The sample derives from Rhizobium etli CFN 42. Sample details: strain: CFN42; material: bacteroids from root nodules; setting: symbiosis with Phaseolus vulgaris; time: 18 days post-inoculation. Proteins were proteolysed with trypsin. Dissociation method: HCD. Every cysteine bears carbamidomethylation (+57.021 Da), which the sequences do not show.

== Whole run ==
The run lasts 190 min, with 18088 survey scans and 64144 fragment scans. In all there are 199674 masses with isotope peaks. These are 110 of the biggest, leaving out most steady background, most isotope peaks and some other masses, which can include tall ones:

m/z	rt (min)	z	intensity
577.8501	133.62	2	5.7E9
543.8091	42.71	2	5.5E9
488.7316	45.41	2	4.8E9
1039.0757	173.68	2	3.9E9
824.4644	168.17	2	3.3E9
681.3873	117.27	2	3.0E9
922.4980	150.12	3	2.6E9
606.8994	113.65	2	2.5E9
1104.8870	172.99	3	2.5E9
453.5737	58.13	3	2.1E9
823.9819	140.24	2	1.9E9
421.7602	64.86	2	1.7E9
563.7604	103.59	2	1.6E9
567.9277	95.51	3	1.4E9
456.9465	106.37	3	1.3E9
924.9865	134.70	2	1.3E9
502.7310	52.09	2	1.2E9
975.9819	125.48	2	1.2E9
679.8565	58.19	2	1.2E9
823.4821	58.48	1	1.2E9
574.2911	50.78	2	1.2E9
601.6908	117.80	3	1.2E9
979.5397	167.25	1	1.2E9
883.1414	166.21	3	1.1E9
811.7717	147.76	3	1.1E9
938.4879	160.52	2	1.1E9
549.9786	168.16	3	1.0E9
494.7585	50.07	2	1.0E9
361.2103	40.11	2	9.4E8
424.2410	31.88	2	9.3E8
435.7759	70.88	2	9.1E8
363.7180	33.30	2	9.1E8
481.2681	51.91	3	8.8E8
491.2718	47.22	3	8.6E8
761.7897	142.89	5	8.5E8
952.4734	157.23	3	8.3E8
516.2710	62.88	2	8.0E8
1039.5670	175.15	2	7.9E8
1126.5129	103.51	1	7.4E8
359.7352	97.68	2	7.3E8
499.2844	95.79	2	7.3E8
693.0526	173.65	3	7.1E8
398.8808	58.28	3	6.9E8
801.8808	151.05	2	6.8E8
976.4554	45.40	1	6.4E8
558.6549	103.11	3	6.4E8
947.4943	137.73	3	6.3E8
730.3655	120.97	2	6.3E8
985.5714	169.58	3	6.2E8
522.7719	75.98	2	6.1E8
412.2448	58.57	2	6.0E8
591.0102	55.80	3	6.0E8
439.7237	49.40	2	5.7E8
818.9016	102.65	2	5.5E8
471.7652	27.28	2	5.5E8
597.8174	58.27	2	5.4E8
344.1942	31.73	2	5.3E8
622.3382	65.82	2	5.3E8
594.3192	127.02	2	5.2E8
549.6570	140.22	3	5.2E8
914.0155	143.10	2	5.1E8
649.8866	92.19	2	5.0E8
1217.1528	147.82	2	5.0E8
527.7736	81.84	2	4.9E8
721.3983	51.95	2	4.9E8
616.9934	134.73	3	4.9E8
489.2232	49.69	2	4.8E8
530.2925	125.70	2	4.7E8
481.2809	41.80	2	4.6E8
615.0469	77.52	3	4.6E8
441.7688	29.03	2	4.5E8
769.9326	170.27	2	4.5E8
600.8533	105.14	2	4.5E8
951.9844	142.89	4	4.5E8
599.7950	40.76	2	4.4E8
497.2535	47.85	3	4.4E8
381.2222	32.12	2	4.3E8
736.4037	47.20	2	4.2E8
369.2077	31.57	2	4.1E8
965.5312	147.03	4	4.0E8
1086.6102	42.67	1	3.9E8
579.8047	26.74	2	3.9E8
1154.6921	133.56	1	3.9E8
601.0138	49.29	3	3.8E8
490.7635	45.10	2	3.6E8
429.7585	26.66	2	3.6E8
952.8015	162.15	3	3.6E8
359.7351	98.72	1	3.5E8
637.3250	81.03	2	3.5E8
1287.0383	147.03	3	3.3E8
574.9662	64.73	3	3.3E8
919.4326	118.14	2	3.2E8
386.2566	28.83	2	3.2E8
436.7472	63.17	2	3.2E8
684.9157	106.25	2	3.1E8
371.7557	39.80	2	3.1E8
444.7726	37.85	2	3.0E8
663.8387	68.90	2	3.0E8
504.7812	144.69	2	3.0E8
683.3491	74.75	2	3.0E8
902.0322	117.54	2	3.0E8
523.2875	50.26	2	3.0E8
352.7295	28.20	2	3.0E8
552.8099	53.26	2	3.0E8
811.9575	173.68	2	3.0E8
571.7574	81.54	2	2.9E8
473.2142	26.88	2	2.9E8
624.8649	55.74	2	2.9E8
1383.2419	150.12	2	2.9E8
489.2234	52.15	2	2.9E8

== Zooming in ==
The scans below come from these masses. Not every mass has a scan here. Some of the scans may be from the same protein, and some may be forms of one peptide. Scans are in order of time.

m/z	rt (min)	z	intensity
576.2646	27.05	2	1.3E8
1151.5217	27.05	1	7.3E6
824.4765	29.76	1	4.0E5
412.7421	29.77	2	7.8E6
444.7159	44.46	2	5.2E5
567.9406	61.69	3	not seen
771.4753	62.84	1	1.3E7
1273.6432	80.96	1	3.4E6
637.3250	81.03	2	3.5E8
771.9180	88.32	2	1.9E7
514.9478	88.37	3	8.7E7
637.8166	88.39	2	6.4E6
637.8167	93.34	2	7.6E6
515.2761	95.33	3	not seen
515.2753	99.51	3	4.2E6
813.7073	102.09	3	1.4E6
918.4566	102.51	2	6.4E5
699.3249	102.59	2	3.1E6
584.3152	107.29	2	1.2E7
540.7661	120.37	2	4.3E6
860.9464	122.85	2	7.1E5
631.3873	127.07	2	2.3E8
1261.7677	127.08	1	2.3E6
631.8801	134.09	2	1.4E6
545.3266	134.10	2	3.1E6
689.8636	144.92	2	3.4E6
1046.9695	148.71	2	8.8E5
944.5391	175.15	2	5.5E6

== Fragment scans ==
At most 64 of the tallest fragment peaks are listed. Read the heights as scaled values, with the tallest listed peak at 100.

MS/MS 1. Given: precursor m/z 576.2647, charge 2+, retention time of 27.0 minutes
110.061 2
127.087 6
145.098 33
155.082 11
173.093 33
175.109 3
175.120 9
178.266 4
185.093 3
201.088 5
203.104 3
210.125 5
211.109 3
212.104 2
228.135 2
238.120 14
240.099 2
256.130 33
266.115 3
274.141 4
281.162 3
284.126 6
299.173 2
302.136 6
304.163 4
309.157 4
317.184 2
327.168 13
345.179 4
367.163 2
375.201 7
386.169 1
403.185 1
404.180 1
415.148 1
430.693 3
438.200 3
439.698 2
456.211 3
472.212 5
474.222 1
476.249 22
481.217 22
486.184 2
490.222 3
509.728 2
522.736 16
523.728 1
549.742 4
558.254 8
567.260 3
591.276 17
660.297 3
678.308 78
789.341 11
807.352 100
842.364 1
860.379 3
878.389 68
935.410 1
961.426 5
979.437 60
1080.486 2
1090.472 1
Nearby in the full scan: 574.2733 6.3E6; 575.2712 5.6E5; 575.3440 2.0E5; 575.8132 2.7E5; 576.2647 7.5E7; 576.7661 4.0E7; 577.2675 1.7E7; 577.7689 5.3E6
Annotation: 175.12 -> y1 | 304.16 -> y2 | 375.20 -> y3 | 476.25 -> y4 | 591.28 -> y5 | 678.31 -> y6 | 807.35 -> y7 | 404.18 -> y7²⁺ | 878.39 -> y8 | 439.70 -> y8²⁺ | 979.44 -> y9 | 490.22 -> y9²⁺ | 1080.49 -> y10 | 173.09 -> b2 | 274.14 -> b3 | 345.18 -> b4 | 474.22 -> b5 | 660.30 -> y6-H2O | 789.34 -> y7-H2O | 860.38 -> y8-H2O | 430.69 -> y8-H2O²⁺ | 961.43 -> y9-H2O | 481.22 -> y9-H2O²⁺ | 155.08 -> b2-H2O | 256.13 -> b3-H2O | 327.17 -> b4-H2O | 456.21 -> b5-H2O | 145.10 -> a2 | 317.18 -> a4 | 567.26 -> precursor-H2O²⁺ | 175.11 -> TT-CO internal | 185.09 -> TT-H2O internal | 201.09 -> AE internal | 203.10 -> TT internal | 284.13 -> TAE-H2O internal | 302.14 -> TAE internal | 403.19 -> TTAE internal
Sequences that fit:
#1 ATTAESDTAER [0.99]
Source protein: Reductase protein (RHE_CH04003, Q2K339)

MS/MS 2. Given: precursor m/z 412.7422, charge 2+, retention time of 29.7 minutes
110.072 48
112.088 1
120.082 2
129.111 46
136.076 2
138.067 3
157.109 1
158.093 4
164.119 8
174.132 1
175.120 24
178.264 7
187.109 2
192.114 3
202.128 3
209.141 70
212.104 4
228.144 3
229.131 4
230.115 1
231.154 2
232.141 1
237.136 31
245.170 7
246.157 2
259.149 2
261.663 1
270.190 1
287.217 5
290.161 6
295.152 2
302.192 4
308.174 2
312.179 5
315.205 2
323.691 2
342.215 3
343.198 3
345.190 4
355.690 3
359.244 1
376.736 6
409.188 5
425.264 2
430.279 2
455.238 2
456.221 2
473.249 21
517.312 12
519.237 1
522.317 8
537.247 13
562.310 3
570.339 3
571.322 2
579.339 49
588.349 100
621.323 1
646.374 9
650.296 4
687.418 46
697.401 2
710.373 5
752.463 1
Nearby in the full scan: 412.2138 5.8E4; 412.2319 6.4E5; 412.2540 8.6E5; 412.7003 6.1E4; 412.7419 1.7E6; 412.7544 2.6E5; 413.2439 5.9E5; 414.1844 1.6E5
Annotation: 175.12 -> y1 | 246.16 -> y2 | 359.24 -> y3 | 430.28 -> y4 | 517.31 -> y5 | 588.35 -> y6 | 687.42 -> y7 | 237.14 -> b2 | 308.17 -> b3 | 157.11 -> y1-H2O | 158.09 -> y1-NH3 | 229.13 -> y2-NH3 | 342.22 -> y3-NH3 | 570.34 -> y6-H2O | 571.32 -> y6-NH3 | 290.16 -> b3-H2O | 209.14 -> a2 | 212.10 -> ASA-H2O internal | 230.12 -> ASA internal | 343.20 -> ASAL internal | 110.07 -> imm(H) | 112.09 -> imm(R-NH3)
Sequences that fit:
#1 HVASALAR [0.99]
Source protein: Probable nucleoside-diphosphate-sugar epimerase protein (RHE_CH00760, Q2KC62)

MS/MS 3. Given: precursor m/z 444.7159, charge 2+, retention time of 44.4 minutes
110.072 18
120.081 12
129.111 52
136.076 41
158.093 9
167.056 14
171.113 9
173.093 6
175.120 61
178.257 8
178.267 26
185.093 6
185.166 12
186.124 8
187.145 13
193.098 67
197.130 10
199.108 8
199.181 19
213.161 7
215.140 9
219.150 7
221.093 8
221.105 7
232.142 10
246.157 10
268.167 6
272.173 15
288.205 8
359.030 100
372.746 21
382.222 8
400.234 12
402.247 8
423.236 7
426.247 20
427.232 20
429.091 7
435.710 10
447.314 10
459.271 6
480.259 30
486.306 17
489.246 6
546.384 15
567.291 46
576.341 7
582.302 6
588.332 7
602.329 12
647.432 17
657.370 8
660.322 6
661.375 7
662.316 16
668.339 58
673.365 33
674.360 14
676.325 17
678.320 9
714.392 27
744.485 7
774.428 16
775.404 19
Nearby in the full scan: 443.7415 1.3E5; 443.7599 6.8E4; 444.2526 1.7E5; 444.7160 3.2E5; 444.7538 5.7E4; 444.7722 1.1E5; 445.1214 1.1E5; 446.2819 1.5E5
Annotation: 175.12 -> y1 | 423.24 -> y3 | 480.26 -> y4 | 567.29 -> y5 | 668.34 -> y6 | 221.09 -> b2 | 158.09 -> y1-NH3 | 193.10 -> a2 | 435.71 -> precursor-H2O²⁺ | 120.08 -> imm(F) | 136.08 -> imm(Y)
Sequences that fit:
#1 GYTSGTFR [0.99]
Source protein: Probable phosphonate ABC transporter, substrate-binding protein (RHE_CH00159, Q2KDV2)

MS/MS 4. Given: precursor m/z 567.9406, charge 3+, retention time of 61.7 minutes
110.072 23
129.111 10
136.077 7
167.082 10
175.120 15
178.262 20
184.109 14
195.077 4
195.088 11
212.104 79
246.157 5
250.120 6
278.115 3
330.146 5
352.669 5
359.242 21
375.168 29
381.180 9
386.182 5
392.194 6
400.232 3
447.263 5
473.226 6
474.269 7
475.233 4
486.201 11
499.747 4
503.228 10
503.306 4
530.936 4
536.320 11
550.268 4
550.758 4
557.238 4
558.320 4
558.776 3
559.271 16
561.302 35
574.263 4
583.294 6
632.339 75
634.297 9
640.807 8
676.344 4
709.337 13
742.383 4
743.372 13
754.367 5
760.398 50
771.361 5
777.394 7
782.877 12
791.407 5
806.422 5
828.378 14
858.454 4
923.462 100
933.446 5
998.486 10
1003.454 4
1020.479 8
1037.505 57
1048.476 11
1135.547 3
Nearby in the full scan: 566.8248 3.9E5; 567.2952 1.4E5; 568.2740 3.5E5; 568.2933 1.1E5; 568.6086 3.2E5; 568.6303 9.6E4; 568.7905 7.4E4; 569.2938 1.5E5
Annotation: 175.12 -> y1 | 634.30 -> y5 | 771.36 -> y6 | 386.18 -> y6²⁺ | 828.38 -> y7 | 998.49 -> y9 | 499.75 -> y9²⁺ | 1135.55 -> y10 | 754.37 -> y13²⁺ | 782.88 -> y14²⁺ | 195.09 -> b2 | 352.67 -> b6²⁺ | 381.18 -> b7²⁺ | 559.27 -> y4-H2O | 923.46 -> y8-H2O | 110.07 -> imm(H)
Sequences that fit:
#1 HGWSVHGIGHGEWSR [0.99]
Source protein: Probable nucleoside-diphosphate-sugar epimerase protein (RHE_CH00760, Q2KC62)

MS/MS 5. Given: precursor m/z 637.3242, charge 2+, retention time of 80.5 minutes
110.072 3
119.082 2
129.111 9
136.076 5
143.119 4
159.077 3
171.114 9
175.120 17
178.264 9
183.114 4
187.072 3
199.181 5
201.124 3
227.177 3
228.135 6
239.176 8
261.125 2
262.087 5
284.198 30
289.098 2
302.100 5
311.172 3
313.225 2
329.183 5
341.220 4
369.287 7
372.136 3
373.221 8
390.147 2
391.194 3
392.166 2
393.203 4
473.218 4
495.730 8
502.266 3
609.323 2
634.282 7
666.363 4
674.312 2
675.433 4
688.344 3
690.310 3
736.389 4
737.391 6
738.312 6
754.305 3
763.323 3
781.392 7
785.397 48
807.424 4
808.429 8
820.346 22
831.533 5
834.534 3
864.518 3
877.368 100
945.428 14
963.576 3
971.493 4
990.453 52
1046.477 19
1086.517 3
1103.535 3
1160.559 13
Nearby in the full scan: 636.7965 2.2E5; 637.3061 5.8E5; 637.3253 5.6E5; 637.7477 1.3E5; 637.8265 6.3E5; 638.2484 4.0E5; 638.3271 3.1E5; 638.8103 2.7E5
Annotation: 175.12 -> y1 | 391.19 -> y3 | 634.28 -> y5 | 763.32 -> y6 | 820.35 -> y7 | 877.37 -> y8 | 990.45 -> y9 | 495.73 -> y9²⁺ | 1103.54 -> y10 | 1160.56 -> y11 | 171.11 -> b2 | 284.20 -> b3 | 1086.52 -> y10-NH3 | 737.39 -> b8-NH3 | 143.12 -> a2 | 159.08 -> GE-CO internal | 187.07 -> GE internal | 199.18 -> IL-CO internal | 227.18 -> IL internal | 228.14 -> LGG internal | 341.22 -> GILG internal
Sequences that fit:
#1 IGILGGENETDR [0.99]
Source protein: Probable phosphonate ABC transporter, substrate-binding protein (RHE_CH00159, Q2KDV2)

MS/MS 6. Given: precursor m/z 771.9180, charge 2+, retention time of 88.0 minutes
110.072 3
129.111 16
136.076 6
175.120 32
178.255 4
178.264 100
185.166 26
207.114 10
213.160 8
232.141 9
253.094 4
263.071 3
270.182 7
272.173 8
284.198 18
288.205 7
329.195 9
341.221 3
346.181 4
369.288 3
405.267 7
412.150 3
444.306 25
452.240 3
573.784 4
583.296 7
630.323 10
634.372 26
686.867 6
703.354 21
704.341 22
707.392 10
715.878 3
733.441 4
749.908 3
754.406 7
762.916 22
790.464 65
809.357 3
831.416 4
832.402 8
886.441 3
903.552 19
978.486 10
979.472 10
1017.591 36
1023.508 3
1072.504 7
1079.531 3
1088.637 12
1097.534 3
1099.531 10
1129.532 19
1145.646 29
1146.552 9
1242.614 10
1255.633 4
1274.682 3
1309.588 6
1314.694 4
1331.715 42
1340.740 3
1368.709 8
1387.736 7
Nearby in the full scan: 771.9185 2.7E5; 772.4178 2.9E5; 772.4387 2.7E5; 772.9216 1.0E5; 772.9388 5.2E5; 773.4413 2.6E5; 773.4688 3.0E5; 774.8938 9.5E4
Relative to scan 5, the neutral mass is about 269.19 Da heavier. Shared peaks include that scan's b3 and y1. Shifted by that mass, divided by the ion's charge: that scan's y8 to 1146.55 (y10 here), y9²⁺ to 630.32 (y11²⁺ here).
Annotation: 175.12 -> y1 | 288.21 -> y2 | 444.31 -> y3 | 452.24 -> y7²⁺ | 1146.55 -> y10 | 573.78 -> y10²⁺ | 630.32 -> y11²⁺ | 686.87 -> y12²⁺ | 284.20 -> b3 | 754.41 -> b8 | 1099.53 -> b11 | 1255.63 -> b12 | 1368.71 -> b13 | 886.44 -> y7-NH3 | 1072.50 -> y9-NH3 | 1129.53 -> y10-NH3 | 1242.61 -> y11-NH3 | 762.92 -> precursor-H2O²⁺ | 341.22 -> GILG internal
Sequences that fit:
#1 IGILGGENETDRLR [0.99]
Source protein: Probable phosphonate ABC transporter, substrate-binding protein (RHE_CH00159, Q2KDV2)

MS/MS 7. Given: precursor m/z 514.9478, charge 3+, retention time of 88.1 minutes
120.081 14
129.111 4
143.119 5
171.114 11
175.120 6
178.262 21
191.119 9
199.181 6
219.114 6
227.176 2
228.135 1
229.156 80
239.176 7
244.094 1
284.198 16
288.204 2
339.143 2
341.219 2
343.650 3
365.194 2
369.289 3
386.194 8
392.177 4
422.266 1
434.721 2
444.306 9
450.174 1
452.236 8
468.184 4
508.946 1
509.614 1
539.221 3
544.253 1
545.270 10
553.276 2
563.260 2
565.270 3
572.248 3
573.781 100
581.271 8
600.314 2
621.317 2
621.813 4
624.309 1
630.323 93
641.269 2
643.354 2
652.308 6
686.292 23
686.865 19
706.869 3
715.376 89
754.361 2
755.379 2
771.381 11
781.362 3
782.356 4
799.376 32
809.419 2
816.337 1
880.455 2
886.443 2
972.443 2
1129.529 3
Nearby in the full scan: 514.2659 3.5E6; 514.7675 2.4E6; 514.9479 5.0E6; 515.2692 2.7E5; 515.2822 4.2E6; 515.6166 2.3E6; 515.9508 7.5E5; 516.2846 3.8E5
Same neutral mass as scan 6, in a different charge state and at about the same time. Recurring here: scan 6's b3, y1, y2, y3, y7²⁺, y10²⁺, y11²⁺ and y12²⁺.
Annotation: 175.12 -> y1 | 288.20 -> y2 | 444.31 -> y3 | 452.24 -> y7²⁺ | 545.27 -> y9²⁺ | 573.78 -> y10²⁺ | 630.32 -> y11²⁺ | 686.87 -> y12²⁺ | 715.38 -> y13²⁺ | 171.11 -> b2 | 284.20 -> b3 | 643.35 -> y5-NH3 | 886.44 -> y7-NH3 | 1129.53 -> y10-NH3 | 565.27 -> y10-NH3²⁺ | 621.32 -> y11-H2O²⁺ | 621.81 -> y11-NH3²⁺ | 706.87 -> y13-NH3²⁺ | 143.12 -> a2 | 508.95 -> precursor-H2O³⁺ | 199.18 -> IL-CO internal | 227.18 -> IL internal | 228.14 -> LGG internal | 244.09 -> EN internal | 341.22 -> GILG internal
Sequences that fit:
#1 IGILGGENETDRLR [0.99]
Source protein: Probable phosphonate ABC transporter, substrate-binding protein (RHE_CH00159, Q2KDV2)
Further peaks fit a co-eluting peptide: FAESHNIPL (2+), giving 219.11 -> b2 | 229.16 -> y2 | 572.25 -> b5 | 686.29 -> b6 | 799.38 -> b7 | 809.42 -> y7 | 880.46 -> y8

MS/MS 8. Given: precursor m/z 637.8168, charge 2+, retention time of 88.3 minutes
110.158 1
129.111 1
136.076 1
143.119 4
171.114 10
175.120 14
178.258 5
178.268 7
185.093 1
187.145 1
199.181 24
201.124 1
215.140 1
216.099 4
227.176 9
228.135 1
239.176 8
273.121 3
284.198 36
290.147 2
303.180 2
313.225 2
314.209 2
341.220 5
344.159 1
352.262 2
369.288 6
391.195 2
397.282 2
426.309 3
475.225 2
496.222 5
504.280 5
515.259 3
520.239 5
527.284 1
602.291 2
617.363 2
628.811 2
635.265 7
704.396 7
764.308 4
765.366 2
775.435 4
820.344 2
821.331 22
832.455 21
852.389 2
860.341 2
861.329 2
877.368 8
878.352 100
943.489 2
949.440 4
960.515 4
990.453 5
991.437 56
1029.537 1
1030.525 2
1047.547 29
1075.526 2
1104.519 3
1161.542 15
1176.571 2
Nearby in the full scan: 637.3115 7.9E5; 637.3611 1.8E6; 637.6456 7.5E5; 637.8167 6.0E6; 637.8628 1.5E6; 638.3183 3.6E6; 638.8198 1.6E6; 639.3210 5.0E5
Relative to scan 5, the neutral mass is about 0.99 Da heavier. Shared peaks include scan 5's b2, b3, y1 and y3. Shifted by that mass: scan 5's y5 to 635.27, y6 to 764.31, y7 to 821.33, y8 to 878.35, y9 to 991.44.
Annotation: 175.12 -> y1 | 290.15 -> y2 | 391.20 -> y3 | 520.24 -> y4 | 635.27 -> y5 | 764.31 -> y6 | 821.33 -> y7 | 878.35 -> y8 | 991.44 -> y9 | 496.22 -> y9²⁺ | 1104.52 -> y10 | 1161.54 -> y11 | 171.11 -> b2 | 284.20 -> b3 | 397.28 -> b4 | 273.12 -> y2-NH3 | 860.34 -> y8-H2O | 861.33 -> y8-NH3 | 143.12 -> a2 | 369.29 -> a4 | 628.81 -> precursor-H2O²⁺ | 199.18 -> IL-CO internal | 227.18 -> IL internal | 228.14 -> LGG internal | 341.22 -> GILG internal
Sequences that fit:
#1 IGILGGEN[Deamidated]ETDR [0.99]
Source protein: Probable phosphonate ABC transporter, substrate-binding protein (RHE_CH00159, Q2KDV2)

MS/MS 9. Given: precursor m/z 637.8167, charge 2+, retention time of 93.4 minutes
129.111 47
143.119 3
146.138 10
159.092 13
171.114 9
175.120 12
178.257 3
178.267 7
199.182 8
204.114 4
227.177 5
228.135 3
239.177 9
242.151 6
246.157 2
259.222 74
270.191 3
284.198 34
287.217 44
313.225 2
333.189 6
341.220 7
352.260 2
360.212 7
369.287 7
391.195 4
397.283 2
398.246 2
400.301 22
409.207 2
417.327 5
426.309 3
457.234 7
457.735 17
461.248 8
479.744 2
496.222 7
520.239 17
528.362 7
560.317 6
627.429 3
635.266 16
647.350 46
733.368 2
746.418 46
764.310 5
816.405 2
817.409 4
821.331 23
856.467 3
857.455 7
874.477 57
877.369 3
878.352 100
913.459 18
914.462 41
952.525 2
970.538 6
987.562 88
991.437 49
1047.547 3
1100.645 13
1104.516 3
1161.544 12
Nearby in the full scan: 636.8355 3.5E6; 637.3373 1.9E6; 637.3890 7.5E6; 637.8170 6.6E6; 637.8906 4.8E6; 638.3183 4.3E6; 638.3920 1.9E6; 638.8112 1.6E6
The same precursor as scan 8, but 5 min later. The peaks in common include scan 8's y5, y6, y7, y8, y9, y9²⁺, y10 and y11.
Annotation: 175.12 -> y1 | 391.20 -> y3 | 520.24 -> y4 | 635.27 -> y5 | 764.31 -> y6 | 821.33 -> y7 | 878.35 -> y8 | 991.44 -> y9 | 496.22 -> y9²⁺ | 1104.52 -> y10 | 1161.54 -> y11 | 171.11 -> b2 | 284.20 -> b3 | 397.28 -> b4 | 143.12 -> a2 | 369.29 -> a4 | 228.14 -> LGG internal | 341.22 -> GILG internal
Sequences that fit:
#1 IGILGGEN[Deamidated]ETDR [0.99]
Source protein: Probable phosphonate ABC transporter, substrate-binding protein (RHE_CH00159, Q2KDV2)

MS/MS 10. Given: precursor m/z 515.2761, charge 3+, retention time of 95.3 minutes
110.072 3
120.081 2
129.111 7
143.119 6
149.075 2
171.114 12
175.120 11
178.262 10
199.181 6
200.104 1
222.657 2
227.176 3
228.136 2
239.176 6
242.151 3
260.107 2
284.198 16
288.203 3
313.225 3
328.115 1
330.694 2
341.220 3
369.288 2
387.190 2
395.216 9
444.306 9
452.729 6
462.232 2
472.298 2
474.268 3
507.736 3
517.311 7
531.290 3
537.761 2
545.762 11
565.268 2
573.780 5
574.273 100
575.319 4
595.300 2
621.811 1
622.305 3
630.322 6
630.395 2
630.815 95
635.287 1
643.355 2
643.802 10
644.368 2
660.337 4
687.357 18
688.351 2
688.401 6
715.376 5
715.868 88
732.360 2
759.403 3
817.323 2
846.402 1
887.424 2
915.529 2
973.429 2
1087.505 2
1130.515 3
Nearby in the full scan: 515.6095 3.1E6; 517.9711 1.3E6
Against scan 7, this peptide measures about 0.98 Da heavier. Shared peaks include scan 7's b2, b3, y1, y2 and y3. Shifted by that mass, divided by the ion's charge: scan 7's y7²⁺ to 452.73, y9²⁺ to 545.76, y10²⁺ to 574.27, y11²⁺ to 630.82, y12²⁺ to 687.36.
Annotation: 175.12 -> y1 | 288.20 -> y2 | 444.31 -> y3 | 222.66 -> y3²⁺ | 330.69 -> y5²⁺ | 395.22 -> y6²⁺ | 452.73 -> y7²⁺ | 545.76 -> y9²⁺ | 574.27 -> y10²⁺ | 630.82 -> y11²⁺ | 687.36 -> y12²⁺ | 715.87 -> y13²⁺ | 171.11 -> b2 | 284.20 -> b3 | 643.36 -> y5-NH3 | 887.42 -> y7-NH3 | 1130.52 -> y10-NH3 | 565.27 -> y10-H2O²⁺ | 621.81 -> y11-H2O²⁺ | 622.31 -> y11-NH3²⁺ | 143.12 -> a2 | 199.18 -> IL-CO internal | 227.18 -> IL internal | 228.14 -> LGG internal | 341.22 -> GILG internal
Sequences that fit:
#1 IGILGGEN[Deamidated]ETDRLR [0.99]
Source protein: Probable phosphonate ABC transporter, substrate-binding protein (RHE_CH00159, Q2KDV2)

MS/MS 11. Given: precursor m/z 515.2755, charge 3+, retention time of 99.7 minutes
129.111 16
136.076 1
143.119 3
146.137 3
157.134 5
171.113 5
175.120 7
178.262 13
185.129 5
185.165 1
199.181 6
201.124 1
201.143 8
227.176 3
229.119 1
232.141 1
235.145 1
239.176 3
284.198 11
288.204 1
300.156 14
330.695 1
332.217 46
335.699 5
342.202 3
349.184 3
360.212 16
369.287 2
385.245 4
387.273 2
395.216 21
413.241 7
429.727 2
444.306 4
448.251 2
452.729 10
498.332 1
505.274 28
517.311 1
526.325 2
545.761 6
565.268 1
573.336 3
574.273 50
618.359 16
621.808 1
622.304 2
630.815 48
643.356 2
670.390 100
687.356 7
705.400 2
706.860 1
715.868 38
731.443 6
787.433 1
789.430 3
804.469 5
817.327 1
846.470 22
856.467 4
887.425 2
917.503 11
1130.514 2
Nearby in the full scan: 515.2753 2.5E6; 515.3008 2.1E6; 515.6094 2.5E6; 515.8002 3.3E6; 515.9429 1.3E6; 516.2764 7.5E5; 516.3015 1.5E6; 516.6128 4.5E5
The same precursor as scan 10, but 4 min later. Shared peaks include that scan's y5²⁺, y6²⁺, y7²⁺, y9²⁺, y10²⁺, y11²⁺, y12²⁺ and y13²⁺.
Annotation: 175.12 -> y1 | 288.20 -> y2 | 444.31 -> y3 | 330.70 -> y5²⁺ | 789.43 -> y6 | 395.22 -> y6²⁺ | 452.73 -> y7²⁺ | 545.76 -> y9²⁺ | 574.27 -> y10²⁺ | 630.82 -> y11²⁺ | 687.36 -> y12²⁺ | 715.87 -> y13²⁺ | 171.11 -> b2 | 284.20 -> b3 | 643.36 -> y5-NH3 | 887.43 -> y7-NH3 | 1130.51 -> y10-NH3 | 565.27 -> y10-H2O²⁺ | 621.81 -> y11-H2O²⁺ | 622.30 -> y11-NH3²⁺ | 706.86 -> y13-H2O²⁺ | 143.12 -> a2
Sequences that fit:
#1 IGILGGEN[Deamidated]ETDRLR [0.99]
Source protein: Probable phosphonate ABC transporter, substrate-binding protein (RHE_CH00159, Q2KDV2)

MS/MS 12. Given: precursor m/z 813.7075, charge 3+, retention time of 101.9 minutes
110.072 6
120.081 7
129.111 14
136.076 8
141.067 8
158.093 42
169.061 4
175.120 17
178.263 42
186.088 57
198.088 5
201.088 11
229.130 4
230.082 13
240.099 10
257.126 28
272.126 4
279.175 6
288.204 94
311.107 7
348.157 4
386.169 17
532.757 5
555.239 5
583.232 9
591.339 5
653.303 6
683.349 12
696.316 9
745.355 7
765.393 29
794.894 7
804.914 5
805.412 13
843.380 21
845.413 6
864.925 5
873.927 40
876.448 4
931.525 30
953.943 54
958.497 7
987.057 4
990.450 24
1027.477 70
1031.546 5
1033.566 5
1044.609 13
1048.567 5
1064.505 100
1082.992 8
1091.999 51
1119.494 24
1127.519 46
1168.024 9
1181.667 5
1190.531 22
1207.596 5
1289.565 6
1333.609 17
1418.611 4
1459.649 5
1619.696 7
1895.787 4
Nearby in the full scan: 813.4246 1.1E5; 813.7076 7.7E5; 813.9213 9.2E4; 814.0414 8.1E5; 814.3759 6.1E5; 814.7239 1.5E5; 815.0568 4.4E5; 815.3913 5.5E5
Annotation: 175.12 -> y1 | 288.20 -> y2 | 765.39 -> y6 | 1064.51 -> y9 | 532.76 -> y9²⁺ | 1333.61 -> y12 | 745.36 -> y13²⁺ | 794.89 -> y14²⁺ | 845.41 -> y15²⁺ | 873.93 -> y16²⁺ | 953.94 -> y17²⁺ | 1027.48 -> y18²⁺ | 1092.00 -> y19²⁺ | 1127.52 -> y20²⁺ | 186.09 -> b2 | 257.13 -> b3 | 386.17 -> b4 | 864.93 -> y16-H2O²⁺ | 1082.99 -> y19-H2O²⁺ | 169.06 -> b2-NH3 | 240.10 -> b3-NH3 | 158.09 -> a2 | 229.13 -> a3 | 201.09 -> AE internal | 272.13 -> AAE internal | 348.16 -> AEF internal | 120.08 -> imm(F) | 136.08 -> imm(Y)
Sequences that fit:
#1 NAAEFCGTVRPGDPSDYQADIR [0.99]
Source protein: Probable nucleoside-diphosphate-sugar epimerase protein (RHE_CH00760, Q2KC62)

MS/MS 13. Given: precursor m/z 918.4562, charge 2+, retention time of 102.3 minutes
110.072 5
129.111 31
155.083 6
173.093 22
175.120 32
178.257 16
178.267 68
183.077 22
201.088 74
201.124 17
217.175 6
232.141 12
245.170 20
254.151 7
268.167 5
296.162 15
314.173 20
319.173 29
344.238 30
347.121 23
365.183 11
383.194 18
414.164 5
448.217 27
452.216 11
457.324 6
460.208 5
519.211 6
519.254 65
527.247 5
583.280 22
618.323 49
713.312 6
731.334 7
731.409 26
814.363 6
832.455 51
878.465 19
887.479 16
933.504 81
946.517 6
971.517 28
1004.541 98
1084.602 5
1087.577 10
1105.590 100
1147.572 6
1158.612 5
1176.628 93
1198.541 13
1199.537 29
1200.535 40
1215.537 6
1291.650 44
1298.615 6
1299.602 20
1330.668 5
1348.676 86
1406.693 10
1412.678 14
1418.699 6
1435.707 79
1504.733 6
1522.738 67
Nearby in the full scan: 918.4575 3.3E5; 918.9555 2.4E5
Annotation: 175.12 -> y1 | 232.14 -> y2 | 319.17 -> y3 | 448.22 -> y4 | 519.25 -> y5 | 618.32 -> y6 | 731.41 -> y7 | 832.46 -> y8 | 933.50 -> y9 | 1004.54 -> y10 | 1105.59 -> y11 | 1176.63 -> y12 | 1291.65 -> y13 | 1348.68 -> y14 | 1435.71 -> y15 | 1522.74 -> y16 | 201.09 -> b2 | 314.17 -> b3 | 1087.58 -> y11-H2O | 1158.61 -> y12-H2O | 1330.67 -> y14-H2O | 1504.73 -> y16-H2O | 183.08 -> b2-H2O | 296.16 -> b3-H2O | 383.19 -> b4-H2O | 527.25 -> b6-H2O | 713.31 -> b8-H2O | 814.36 -> b9-H2O | 173.09 -> a2 | 201.12 -> LS internal | 347.12 -> SSGD internal
Sequences that fit:
#1 EALSSGDATATTLVAESGR [0.99]
Source protein: Probable transcriptional regulator protein, ROK family (RHE_CH02661, Q2K6V4)

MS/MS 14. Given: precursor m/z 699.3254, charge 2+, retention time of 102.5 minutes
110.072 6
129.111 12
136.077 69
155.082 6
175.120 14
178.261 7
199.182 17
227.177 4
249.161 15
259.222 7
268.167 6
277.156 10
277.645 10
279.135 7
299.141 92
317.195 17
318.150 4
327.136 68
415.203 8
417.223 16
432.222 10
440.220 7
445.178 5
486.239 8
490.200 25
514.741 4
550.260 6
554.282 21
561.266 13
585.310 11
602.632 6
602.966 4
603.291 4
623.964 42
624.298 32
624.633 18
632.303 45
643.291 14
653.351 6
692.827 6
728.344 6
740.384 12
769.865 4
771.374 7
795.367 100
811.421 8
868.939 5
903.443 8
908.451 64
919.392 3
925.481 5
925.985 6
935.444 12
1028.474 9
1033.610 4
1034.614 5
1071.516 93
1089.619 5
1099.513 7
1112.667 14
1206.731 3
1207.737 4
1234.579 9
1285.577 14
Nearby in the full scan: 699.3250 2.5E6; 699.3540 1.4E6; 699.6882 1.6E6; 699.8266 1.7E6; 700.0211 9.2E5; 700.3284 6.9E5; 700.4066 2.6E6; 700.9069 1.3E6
Annotation: 175.12 -> y1 | 317.20 -> y3 | 432.22 -> y4 | 561.27 -> y5 | 632.30 -> y6 | 795.37 -> y7 | 908.45 -> y8 | 1071.52 -> y9 | 1234.58 -> y10 | 327.14 -> b2 | 490.20 -> b3 | 299.14 -> a2 | 249.16 -> YL-CO internal | 277.16 -> YL internal | 440.22 -> YYL internal | 136.08 -> imm(Y)
Sequences that fit:
#1 YYYLYAEDAAR [0.99]
Source protein: Hypothetical conserved membrane protein (RHE_CH03543, Q2K4D7)

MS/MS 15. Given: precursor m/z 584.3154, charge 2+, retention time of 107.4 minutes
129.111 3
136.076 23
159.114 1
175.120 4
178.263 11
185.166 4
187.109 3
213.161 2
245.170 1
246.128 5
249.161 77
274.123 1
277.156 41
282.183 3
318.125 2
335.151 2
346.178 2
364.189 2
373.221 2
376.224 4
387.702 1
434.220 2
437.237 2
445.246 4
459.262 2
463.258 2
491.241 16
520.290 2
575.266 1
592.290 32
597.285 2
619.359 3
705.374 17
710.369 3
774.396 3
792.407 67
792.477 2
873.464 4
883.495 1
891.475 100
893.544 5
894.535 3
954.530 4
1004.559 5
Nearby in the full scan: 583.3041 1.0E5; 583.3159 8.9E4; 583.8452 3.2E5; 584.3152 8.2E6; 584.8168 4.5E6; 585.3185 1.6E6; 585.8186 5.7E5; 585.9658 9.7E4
Annotation: 175.12 -> y1 | 335.15 -> y2 | 434.22 -> y3 | 491.24 -> y4 | 592.29 -> y5 | 705.37 -> y6 | 792.41 -> y7 | 891.48 -> y8 | 1004.56 -> y9 | 277.16 -> b2 | 376.22 -> b3 | 463.26 -> b4 | 318.13 -> y2-NH3 | 575.27 -> y5-NH3 | 774.40 -> y7-H2O | 387.70 -> y7-H2O²⁺ | 873.46 -> y8-H2O | 437.24 -> y8-H2O²⁺ | 445.25 -> b4-H2O | 249.16 -> a2 | 159.11 -> VS-CO internal | 185.17 -> IV-CO internal | 187.11 -> VS internal | 213.16 -> IV internal | 136.08 -> imm(Y)
Sequences that fit:
#1 YIVSLTGVCR [0.99]
Source protein: ATP-dependent protease LA 2 protein (lonD, Q2K363)

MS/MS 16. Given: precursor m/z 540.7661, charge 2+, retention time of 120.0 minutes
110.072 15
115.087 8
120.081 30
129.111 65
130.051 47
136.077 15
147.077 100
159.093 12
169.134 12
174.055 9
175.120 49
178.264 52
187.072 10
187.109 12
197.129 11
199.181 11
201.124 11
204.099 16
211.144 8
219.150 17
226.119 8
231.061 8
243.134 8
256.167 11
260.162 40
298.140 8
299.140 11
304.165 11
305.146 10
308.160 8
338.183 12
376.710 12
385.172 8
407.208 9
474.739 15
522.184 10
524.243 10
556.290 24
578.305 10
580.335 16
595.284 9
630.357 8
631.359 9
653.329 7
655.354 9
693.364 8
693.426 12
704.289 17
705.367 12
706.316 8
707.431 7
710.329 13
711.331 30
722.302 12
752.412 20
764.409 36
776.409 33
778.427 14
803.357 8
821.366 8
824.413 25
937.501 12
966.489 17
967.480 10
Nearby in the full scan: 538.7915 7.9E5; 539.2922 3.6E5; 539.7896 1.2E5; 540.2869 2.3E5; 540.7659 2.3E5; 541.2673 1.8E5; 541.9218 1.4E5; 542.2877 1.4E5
Annotation: 147.08 -> y1 | 260.16 -> y2 | 304.17 -> b3 | 722.30 -> b7 | 821.37 -> b8 | 130.05 -> y1-NH3 | 243.13 -> y2-NH3 | 704.29 -> b7-H2O | 803.36 -> b8-H2O | 219.15 -> a2 | 120.08 -> imm(F)
Sequences that fit:
#1 VFGDSDTVLQ [0.75]
#2 something else [0.25]
Source protein: ATP-dependent protease LA 2 protein (lonD, Q2K363), if the peptide is right

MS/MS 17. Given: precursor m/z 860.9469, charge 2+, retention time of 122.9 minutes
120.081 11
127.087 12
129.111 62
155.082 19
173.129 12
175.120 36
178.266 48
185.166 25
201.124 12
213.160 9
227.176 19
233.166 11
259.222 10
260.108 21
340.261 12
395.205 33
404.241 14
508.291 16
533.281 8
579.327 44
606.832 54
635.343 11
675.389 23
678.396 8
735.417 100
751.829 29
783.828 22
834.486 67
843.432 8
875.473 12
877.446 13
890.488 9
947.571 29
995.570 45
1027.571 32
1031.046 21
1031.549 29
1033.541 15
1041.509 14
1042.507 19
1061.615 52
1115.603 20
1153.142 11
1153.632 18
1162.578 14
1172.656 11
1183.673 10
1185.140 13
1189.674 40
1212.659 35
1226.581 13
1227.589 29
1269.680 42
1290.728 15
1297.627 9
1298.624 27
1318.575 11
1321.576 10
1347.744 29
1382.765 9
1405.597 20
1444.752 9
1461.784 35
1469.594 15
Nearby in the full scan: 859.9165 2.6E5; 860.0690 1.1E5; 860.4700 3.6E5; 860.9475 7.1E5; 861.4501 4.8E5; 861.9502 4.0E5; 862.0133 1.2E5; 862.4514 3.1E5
Annotation: 175.12 -> y1 | 395.21 -> y3 | 508.29 -> y4 | 579.33 -> y5 | 678.40 -> y6 | 735.42 -> y7 | 834.49 -> y8 | 947.57 -> y9 | 1061.62 -> y10 | 1189.67 -> y11 | 1290.73 -> y12 | 1347.74 -> y13 | 1461.78 -> y14 | 260.11 -> b2 | 1172.66 -> y11-NH3 | 1444.75 -> y14-NH3
Sequences that fit:
#1 VCNGTQNLVGVAIGYR [0.99]
Source protein: Hypothetical conserved membrane protein (RHE_CH03543, Q2K4D7)

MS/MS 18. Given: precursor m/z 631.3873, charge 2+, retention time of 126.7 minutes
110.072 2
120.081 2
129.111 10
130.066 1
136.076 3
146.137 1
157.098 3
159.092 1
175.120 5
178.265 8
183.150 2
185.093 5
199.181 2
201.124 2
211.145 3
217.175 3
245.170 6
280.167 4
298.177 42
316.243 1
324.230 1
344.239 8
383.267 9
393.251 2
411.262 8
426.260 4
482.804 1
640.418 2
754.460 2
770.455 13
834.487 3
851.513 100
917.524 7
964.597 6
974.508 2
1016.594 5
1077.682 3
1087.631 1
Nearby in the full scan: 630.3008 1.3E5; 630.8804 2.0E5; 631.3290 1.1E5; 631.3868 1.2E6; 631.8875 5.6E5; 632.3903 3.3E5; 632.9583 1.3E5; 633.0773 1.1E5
Annotation: 175.12 -> y1 | 640.42 -> y6 | 754.46 -> y7 | 851.51 -> y8 | 426.26 -> y8²⁺ | 964.60 -> y9 | 482.80 -> y9²⁺ | 1077.68 -> y10 | 185.09 -> b2 | 298.18 -> b3 | 411.26 -> b4 | 834.49 -> y8-NH3 | 280.17 -> b3-H2O | 393.25 -> b4-H2O | 157.10 -> a2 | 383.27 -> a4 | 183.15 -> PL-CO internal | 211.15 -> PL internal | 324.23 -> PLI internal
Sequences that fit:
#1 SPLIPNGPLVVR [0.99]
Source protein: Probable phosphonate ABC transporter, substrate-binding protein (RHE_CH00159, Q2KDV2)

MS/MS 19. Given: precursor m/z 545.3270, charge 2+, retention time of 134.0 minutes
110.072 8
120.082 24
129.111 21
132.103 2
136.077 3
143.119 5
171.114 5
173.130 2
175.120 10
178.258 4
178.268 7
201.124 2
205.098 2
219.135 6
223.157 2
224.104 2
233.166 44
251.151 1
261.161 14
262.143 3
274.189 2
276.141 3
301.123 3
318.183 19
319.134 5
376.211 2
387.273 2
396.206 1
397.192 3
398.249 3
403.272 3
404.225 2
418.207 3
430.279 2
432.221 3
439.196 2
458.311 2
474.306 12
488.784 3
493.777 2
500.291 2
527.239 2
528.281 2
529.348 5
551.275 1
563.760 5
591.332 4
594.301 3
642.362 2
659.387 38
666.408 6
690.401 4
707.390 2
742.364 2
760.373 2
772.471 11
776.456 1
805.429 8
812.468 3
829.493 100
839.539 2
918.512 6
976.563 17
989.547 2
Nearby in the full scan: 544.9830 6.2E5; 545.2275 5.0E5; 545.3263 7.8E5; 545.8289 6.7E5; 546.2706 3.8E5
Annotation: 175.12 -> y1 | 274.19 -> y2 | 387.27 -> y3 | 474.31 -> y4 | 659.39 -> y6 | 772.47 -> y7 | 829.49 -> y8 | 976.56 -> y9 | 488.78 -> y9²⁺ | 261.16 -> b2 | 318.18 -> b3 | 642.36 -> y6-NH3 | 812.47 -> y8-NH3 | 528.28 -> b5-NH3 | 233.17 -> a2 | 143.12 -> GL-CO internal | 171.11 -> GL internal | 173.13 -> SI-CO internal | 201.12 -> SI internal | 205.10 -> FG internal | 120.08 -> imm(F)
Sequences that fit:
#1 LFGLNASIVR [0.99]
Source protein: Probable nucleoside-diphosphate-sugar epimerase protein (RHE_CH00760, Q2KC62)

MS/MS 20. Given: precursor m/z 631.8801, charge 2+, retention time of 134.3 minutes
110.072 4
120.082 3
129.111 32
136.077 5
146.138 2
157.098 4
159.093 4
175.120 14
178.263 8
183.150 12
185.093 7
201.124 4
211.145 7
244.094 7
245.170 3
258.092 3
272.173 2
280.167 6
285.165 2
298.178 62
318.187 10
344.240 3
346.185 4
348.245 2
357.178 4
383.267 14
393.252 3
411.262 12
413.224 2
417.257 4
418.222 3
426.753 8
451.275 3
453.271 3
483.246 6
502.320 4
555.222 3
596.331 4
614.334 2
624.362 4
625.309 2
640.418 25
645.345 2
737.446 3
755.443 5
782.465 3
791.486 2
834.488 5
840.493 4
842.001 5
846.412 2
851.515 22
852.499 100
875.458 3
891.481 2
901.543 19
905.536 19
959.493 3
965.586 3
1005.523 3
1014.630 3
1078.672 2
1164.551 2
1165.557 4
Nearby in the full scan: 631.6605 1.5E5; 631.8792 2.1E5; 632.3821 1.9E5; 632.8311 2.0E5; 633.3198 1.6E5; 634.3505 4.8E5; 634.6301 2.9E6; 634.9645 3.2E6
Against scan 18, this peptide measures about 0.99 Da heavier. The peaks in common include that scan's b2, b3, b4, y1 and y6. Moved by the same mass, divided by the ion's charge: scan 18's y7 to 755.44, y8 to 852.50, y8²⁺ to 426.75, y9 to 965.59, y10 to 1078.67.
Annotation: 175.12 -> y1 | 640.42 -> y6 | 755.44 -> y7 | 852.50 -> y8 | 426.75 -> y8²⁺ | 965.59 -> y9 | 1078.67 -> y10 | 185.09 -> b2 | 298.18 -> b3 | 411.26 -> b4 | 280.17 -> b3-H2O | 393.25 -> b4-H2O | 157.10 -> a2 | 383.27 -> a4 | 183.15 -> PL-CO internal | 211.15 -> PL internal
Sequences that fit:
#1 SPLIPN[Deamidated]GPLVVR [0.99]
Source protein: Probable phosphonate ABC transporter, substrate-binding protein (RHE_CH00159, Q2KDV2)

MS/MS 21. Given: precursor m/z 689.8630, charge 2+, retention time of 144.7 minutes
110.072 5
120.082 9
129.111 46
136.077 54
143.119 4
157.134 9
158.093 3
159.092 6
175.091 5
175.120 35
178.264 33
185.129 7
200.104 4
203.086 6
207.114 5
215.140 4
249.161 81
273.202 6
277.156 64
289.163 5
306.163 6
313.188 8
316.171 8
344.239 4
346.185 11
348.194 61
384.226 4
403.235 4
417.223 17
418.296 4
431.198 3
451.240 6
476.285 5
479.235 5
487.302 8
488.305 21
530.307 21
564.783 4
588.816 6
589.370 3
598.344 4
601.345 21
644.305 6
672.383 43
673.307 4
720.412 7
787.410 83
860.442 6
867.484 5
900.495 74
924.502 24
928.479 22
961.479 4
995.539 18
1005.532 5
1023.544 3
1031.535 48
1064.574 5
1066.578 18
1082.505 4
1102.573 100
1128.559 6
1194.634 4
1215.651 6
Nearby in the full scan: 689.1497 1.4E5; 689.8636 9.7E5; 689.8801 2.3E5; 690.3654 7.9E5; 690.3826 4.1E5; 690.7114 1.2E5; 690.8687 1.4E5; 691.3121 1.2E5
Annotation: 175.12 -> y1 | 289.16 -> y2 | 346.19 -> y3 | 417.22 -> y4 | 530.31 -> y5 | 601.35 -> y6 | 672.38 -> y7 | 787.41 -> y8 | 900.50 -> y9 | 1031.54 -> y10 | 1102.57 -> y11 | 1215.65 -> y12 | 277.16 -> b2 | 348.19 -> b3 | 479.24 -> b4 | 158.09 -> y1-NH3 | 249.16 -> a2 | 451.24 -> a4 | 157.13 -> LA-CO internal | 175.09 -> AM-CO internal | 185.13 -> LA internal | 203.09 -> AM internal | 313.19 -> ALAG internal | 316.17 -> LAM internal | 431.20 -> AMLD internal | 136.08 -> imm(Y)
Sequences that fit:
#1 YLAMLDAALAGNR [0.99]
Source protein: ATP-dependent protease LA 2 protein (lonD, Q2K363)

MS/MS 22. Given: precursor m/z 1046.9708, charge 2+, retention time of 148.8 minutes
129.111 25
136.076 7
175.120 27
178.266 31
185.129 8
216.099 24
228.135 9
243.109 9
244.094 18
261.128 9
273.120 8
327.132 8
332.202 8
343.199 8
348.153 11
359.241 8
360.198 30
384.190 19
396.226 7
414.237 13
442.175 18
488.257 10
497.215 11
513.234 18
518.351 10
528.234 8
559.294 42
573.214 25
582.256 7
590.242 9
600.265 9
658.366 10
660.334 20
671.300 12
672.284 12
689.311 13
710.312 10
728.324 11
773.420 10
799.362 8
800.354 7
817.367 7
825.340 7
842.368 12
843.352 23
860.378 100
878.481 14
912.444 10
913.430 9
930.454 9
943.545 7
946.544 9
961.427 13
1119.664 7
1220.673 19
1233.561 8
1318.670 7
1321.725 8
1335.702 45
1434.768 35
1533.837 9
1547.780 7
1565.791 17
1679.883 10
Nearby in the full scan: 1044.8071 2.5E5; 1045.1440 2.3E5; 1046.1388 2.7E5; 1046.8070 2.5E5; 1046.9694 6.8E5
Annotation: 348.15 -> y3 | 860.38 -> y8 | 961.43 -> y9 | 273.12 -> b3 | 590.24 -> b5 | 689.31 -> b6 | 817.37 -> b7 | 930.45 -> b8 | 1233.56 -> b11 | 243.11 -> y2-H2O | 244.09 -> y2-NH3 | 842.37 -> y8-H2O | 843.35 -> y8-NH3 | 442.18 -> b4-NH3 | 573.21 -> b5-NH3 | 671.30 -> b6-H2O | 672.28 -> b6-NH3 | 799.36 -> b7-H2O | 912.44 -> b8-H2O | 913.43 -> b8-NH3 | 384.19 -> PGTQ internal | 513.23 -> PGTQE internal | 600.27 -> PGTQES internal
Sequences that fit:
#1 QGSWMVQLSDTPGTQESQN [0.90]
Source protein: Hypothetical conserved membrane protein (RHE_CH03543, Q2K4D7)

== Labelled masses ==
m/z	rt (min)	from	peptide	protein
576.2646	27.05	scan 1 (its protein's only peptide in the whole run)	ATTAESDTAER	Reductase protein (Q2K339) (rests on one peptide)
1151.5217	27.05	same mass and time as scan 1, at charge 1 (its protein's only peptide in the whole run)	ATTAESDTAER	Reductase protein (Q2K339) (rests on one peptide)
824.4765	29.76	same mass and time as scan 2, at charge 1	HVASALAR	Probable nucleoside-diphosphate-sugar epimerase protein (Q2KC62)
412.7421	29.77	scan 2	HVASALAR	Probable nucleoside-diphosphate-sugar epimerase protein (Q2KC62)
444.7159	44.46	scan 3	GYTSGTFR	Probable phosphonate ABC transporter, substrate-binding protein (Q2KDV2)
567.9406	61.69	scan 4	HGWSVHGIGHGEWSR	Probable nucleoside-diphosphate-sugar epimerase protein (Q2KC62)
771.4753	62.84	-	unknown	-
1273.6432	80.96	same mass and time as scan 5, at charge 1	IGILGGENETDR	Probable phosphonate ABC transporter, substrate-binding protein (Q2KDV2)
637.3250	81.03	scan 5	IGILGGENETDR	Probable phosphonate ABC transporter, substrate-binding protein (Q2KDV2)
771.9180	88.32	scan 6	IGILGGENETDRLR	Probable phosphonate ABC transporter, substrate-binding protein (Q2KDV2)
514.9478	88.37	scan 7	IGILGGENETDRLR	Probable phosphonate ABC transporter, substrate-binding protein (Q2KDV2)
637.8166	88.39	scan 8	IGILGGEN[Deamidated]ETDR	Probable phosphonate ABC transporter, substrate-binding protein (Q2KDV2)
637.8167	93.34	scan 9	IGILGGEN[Deamidated]ETDR	Probable phosphonate ABC transporter, substrate-binding protein (Q2KDV2)
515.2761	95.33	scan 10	IGILGGEN[Deamidated]ETDRLR	Probable phosphonate ABC transporter, substrate-binding protein (Q2KDV2)
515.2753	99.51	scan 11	IGILGGEN[Deamidated]ETDRLR	Probable phosphonate ABC transporter, substrate-binding protein (Q2KDV2)
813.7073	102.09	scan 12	NAAEFCGTVRPGDPSDYQADIR	Probable nucleoside-diphosphate-sugar epimerase protein (Q2KC62)
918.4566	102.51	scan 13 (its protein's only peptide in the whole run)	EALSSGDATATTLVAESGR	Probable transcriptional regulator protein, ROK family (Q2K6V4) (rests on one peptide)
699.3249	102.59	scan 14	YYYLYAEDAAR	Hypothetical conserved membrane protein (Q2K4D7)
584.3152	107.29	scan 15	YIVSLTGVCR	lonD
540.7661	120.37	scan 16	VFGDSDTVLQ (uncertain)	lonD, if the peptide is right
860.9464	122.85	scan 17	VCNGTQNLVGVAIGYR	Hypothetical conserved membrane protein (Q2K4D7)
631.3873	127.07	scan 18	SPLIPNGPLVVR	Probable phosphonate ABC transporter, substrate-binding protein (Q2KDV2)
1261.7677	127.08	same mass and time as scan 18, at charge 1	SPLIPNGPLVVR	Probable phosphonate ABC transporter, substrate-binding protein (Q2KDV2)
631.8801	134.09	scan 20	SPLIPN[Deamidated]GPLVVR	Probable phosphonate ABC transporter, substrate-binding protein (Q2KDV2)
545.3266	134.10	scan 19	LFGLNASIVR	Probable nucleoside-diphosphate-sugar epimerase protein (Q2KC62)
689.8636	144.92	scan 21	YLAMLDAALAGNR	lonD
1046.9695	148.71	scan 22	QGSWMVQLSDTPGTQESQN	Hypothetical conserved membrane protein (Q2K4D7)
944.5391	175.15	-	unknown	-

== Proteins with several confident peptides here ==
- Scans 2, 4, 12 and 19: 4 peptides of Probable nucleoside-diphosphate-sugar epimerase protein (RHE_CH00760, Q2KC62). These scans cover residues 12-34, 154-163 and 250-271 of its 302 residues.
- Scans 3, 5, 6, 7, 8, 9, 10, 11, 18 and 20: 4 peptides of Probable phosphonate ABC transporter, substrate-binding protein (RHE_CH00159, Q2KDV2). These scans cover residues 29-42, 206-213 and 232-243 of its 301 residues.
- Scans 14, 17 and 22: 3 peptides of Hypothetical conserved membrane protein (RHE_CH03543, Q2K4D7). These scans cover residues 45-60, 90-100 and 143-161 of its 161 residues.
- Scans 15 and 21: 2 peptides of ATP-dependent protease LA 2 protein (lonD, Q2K363). These scans cover residues 48-60 and 101-110 of its 228 residues. Scan 16 may belong here too.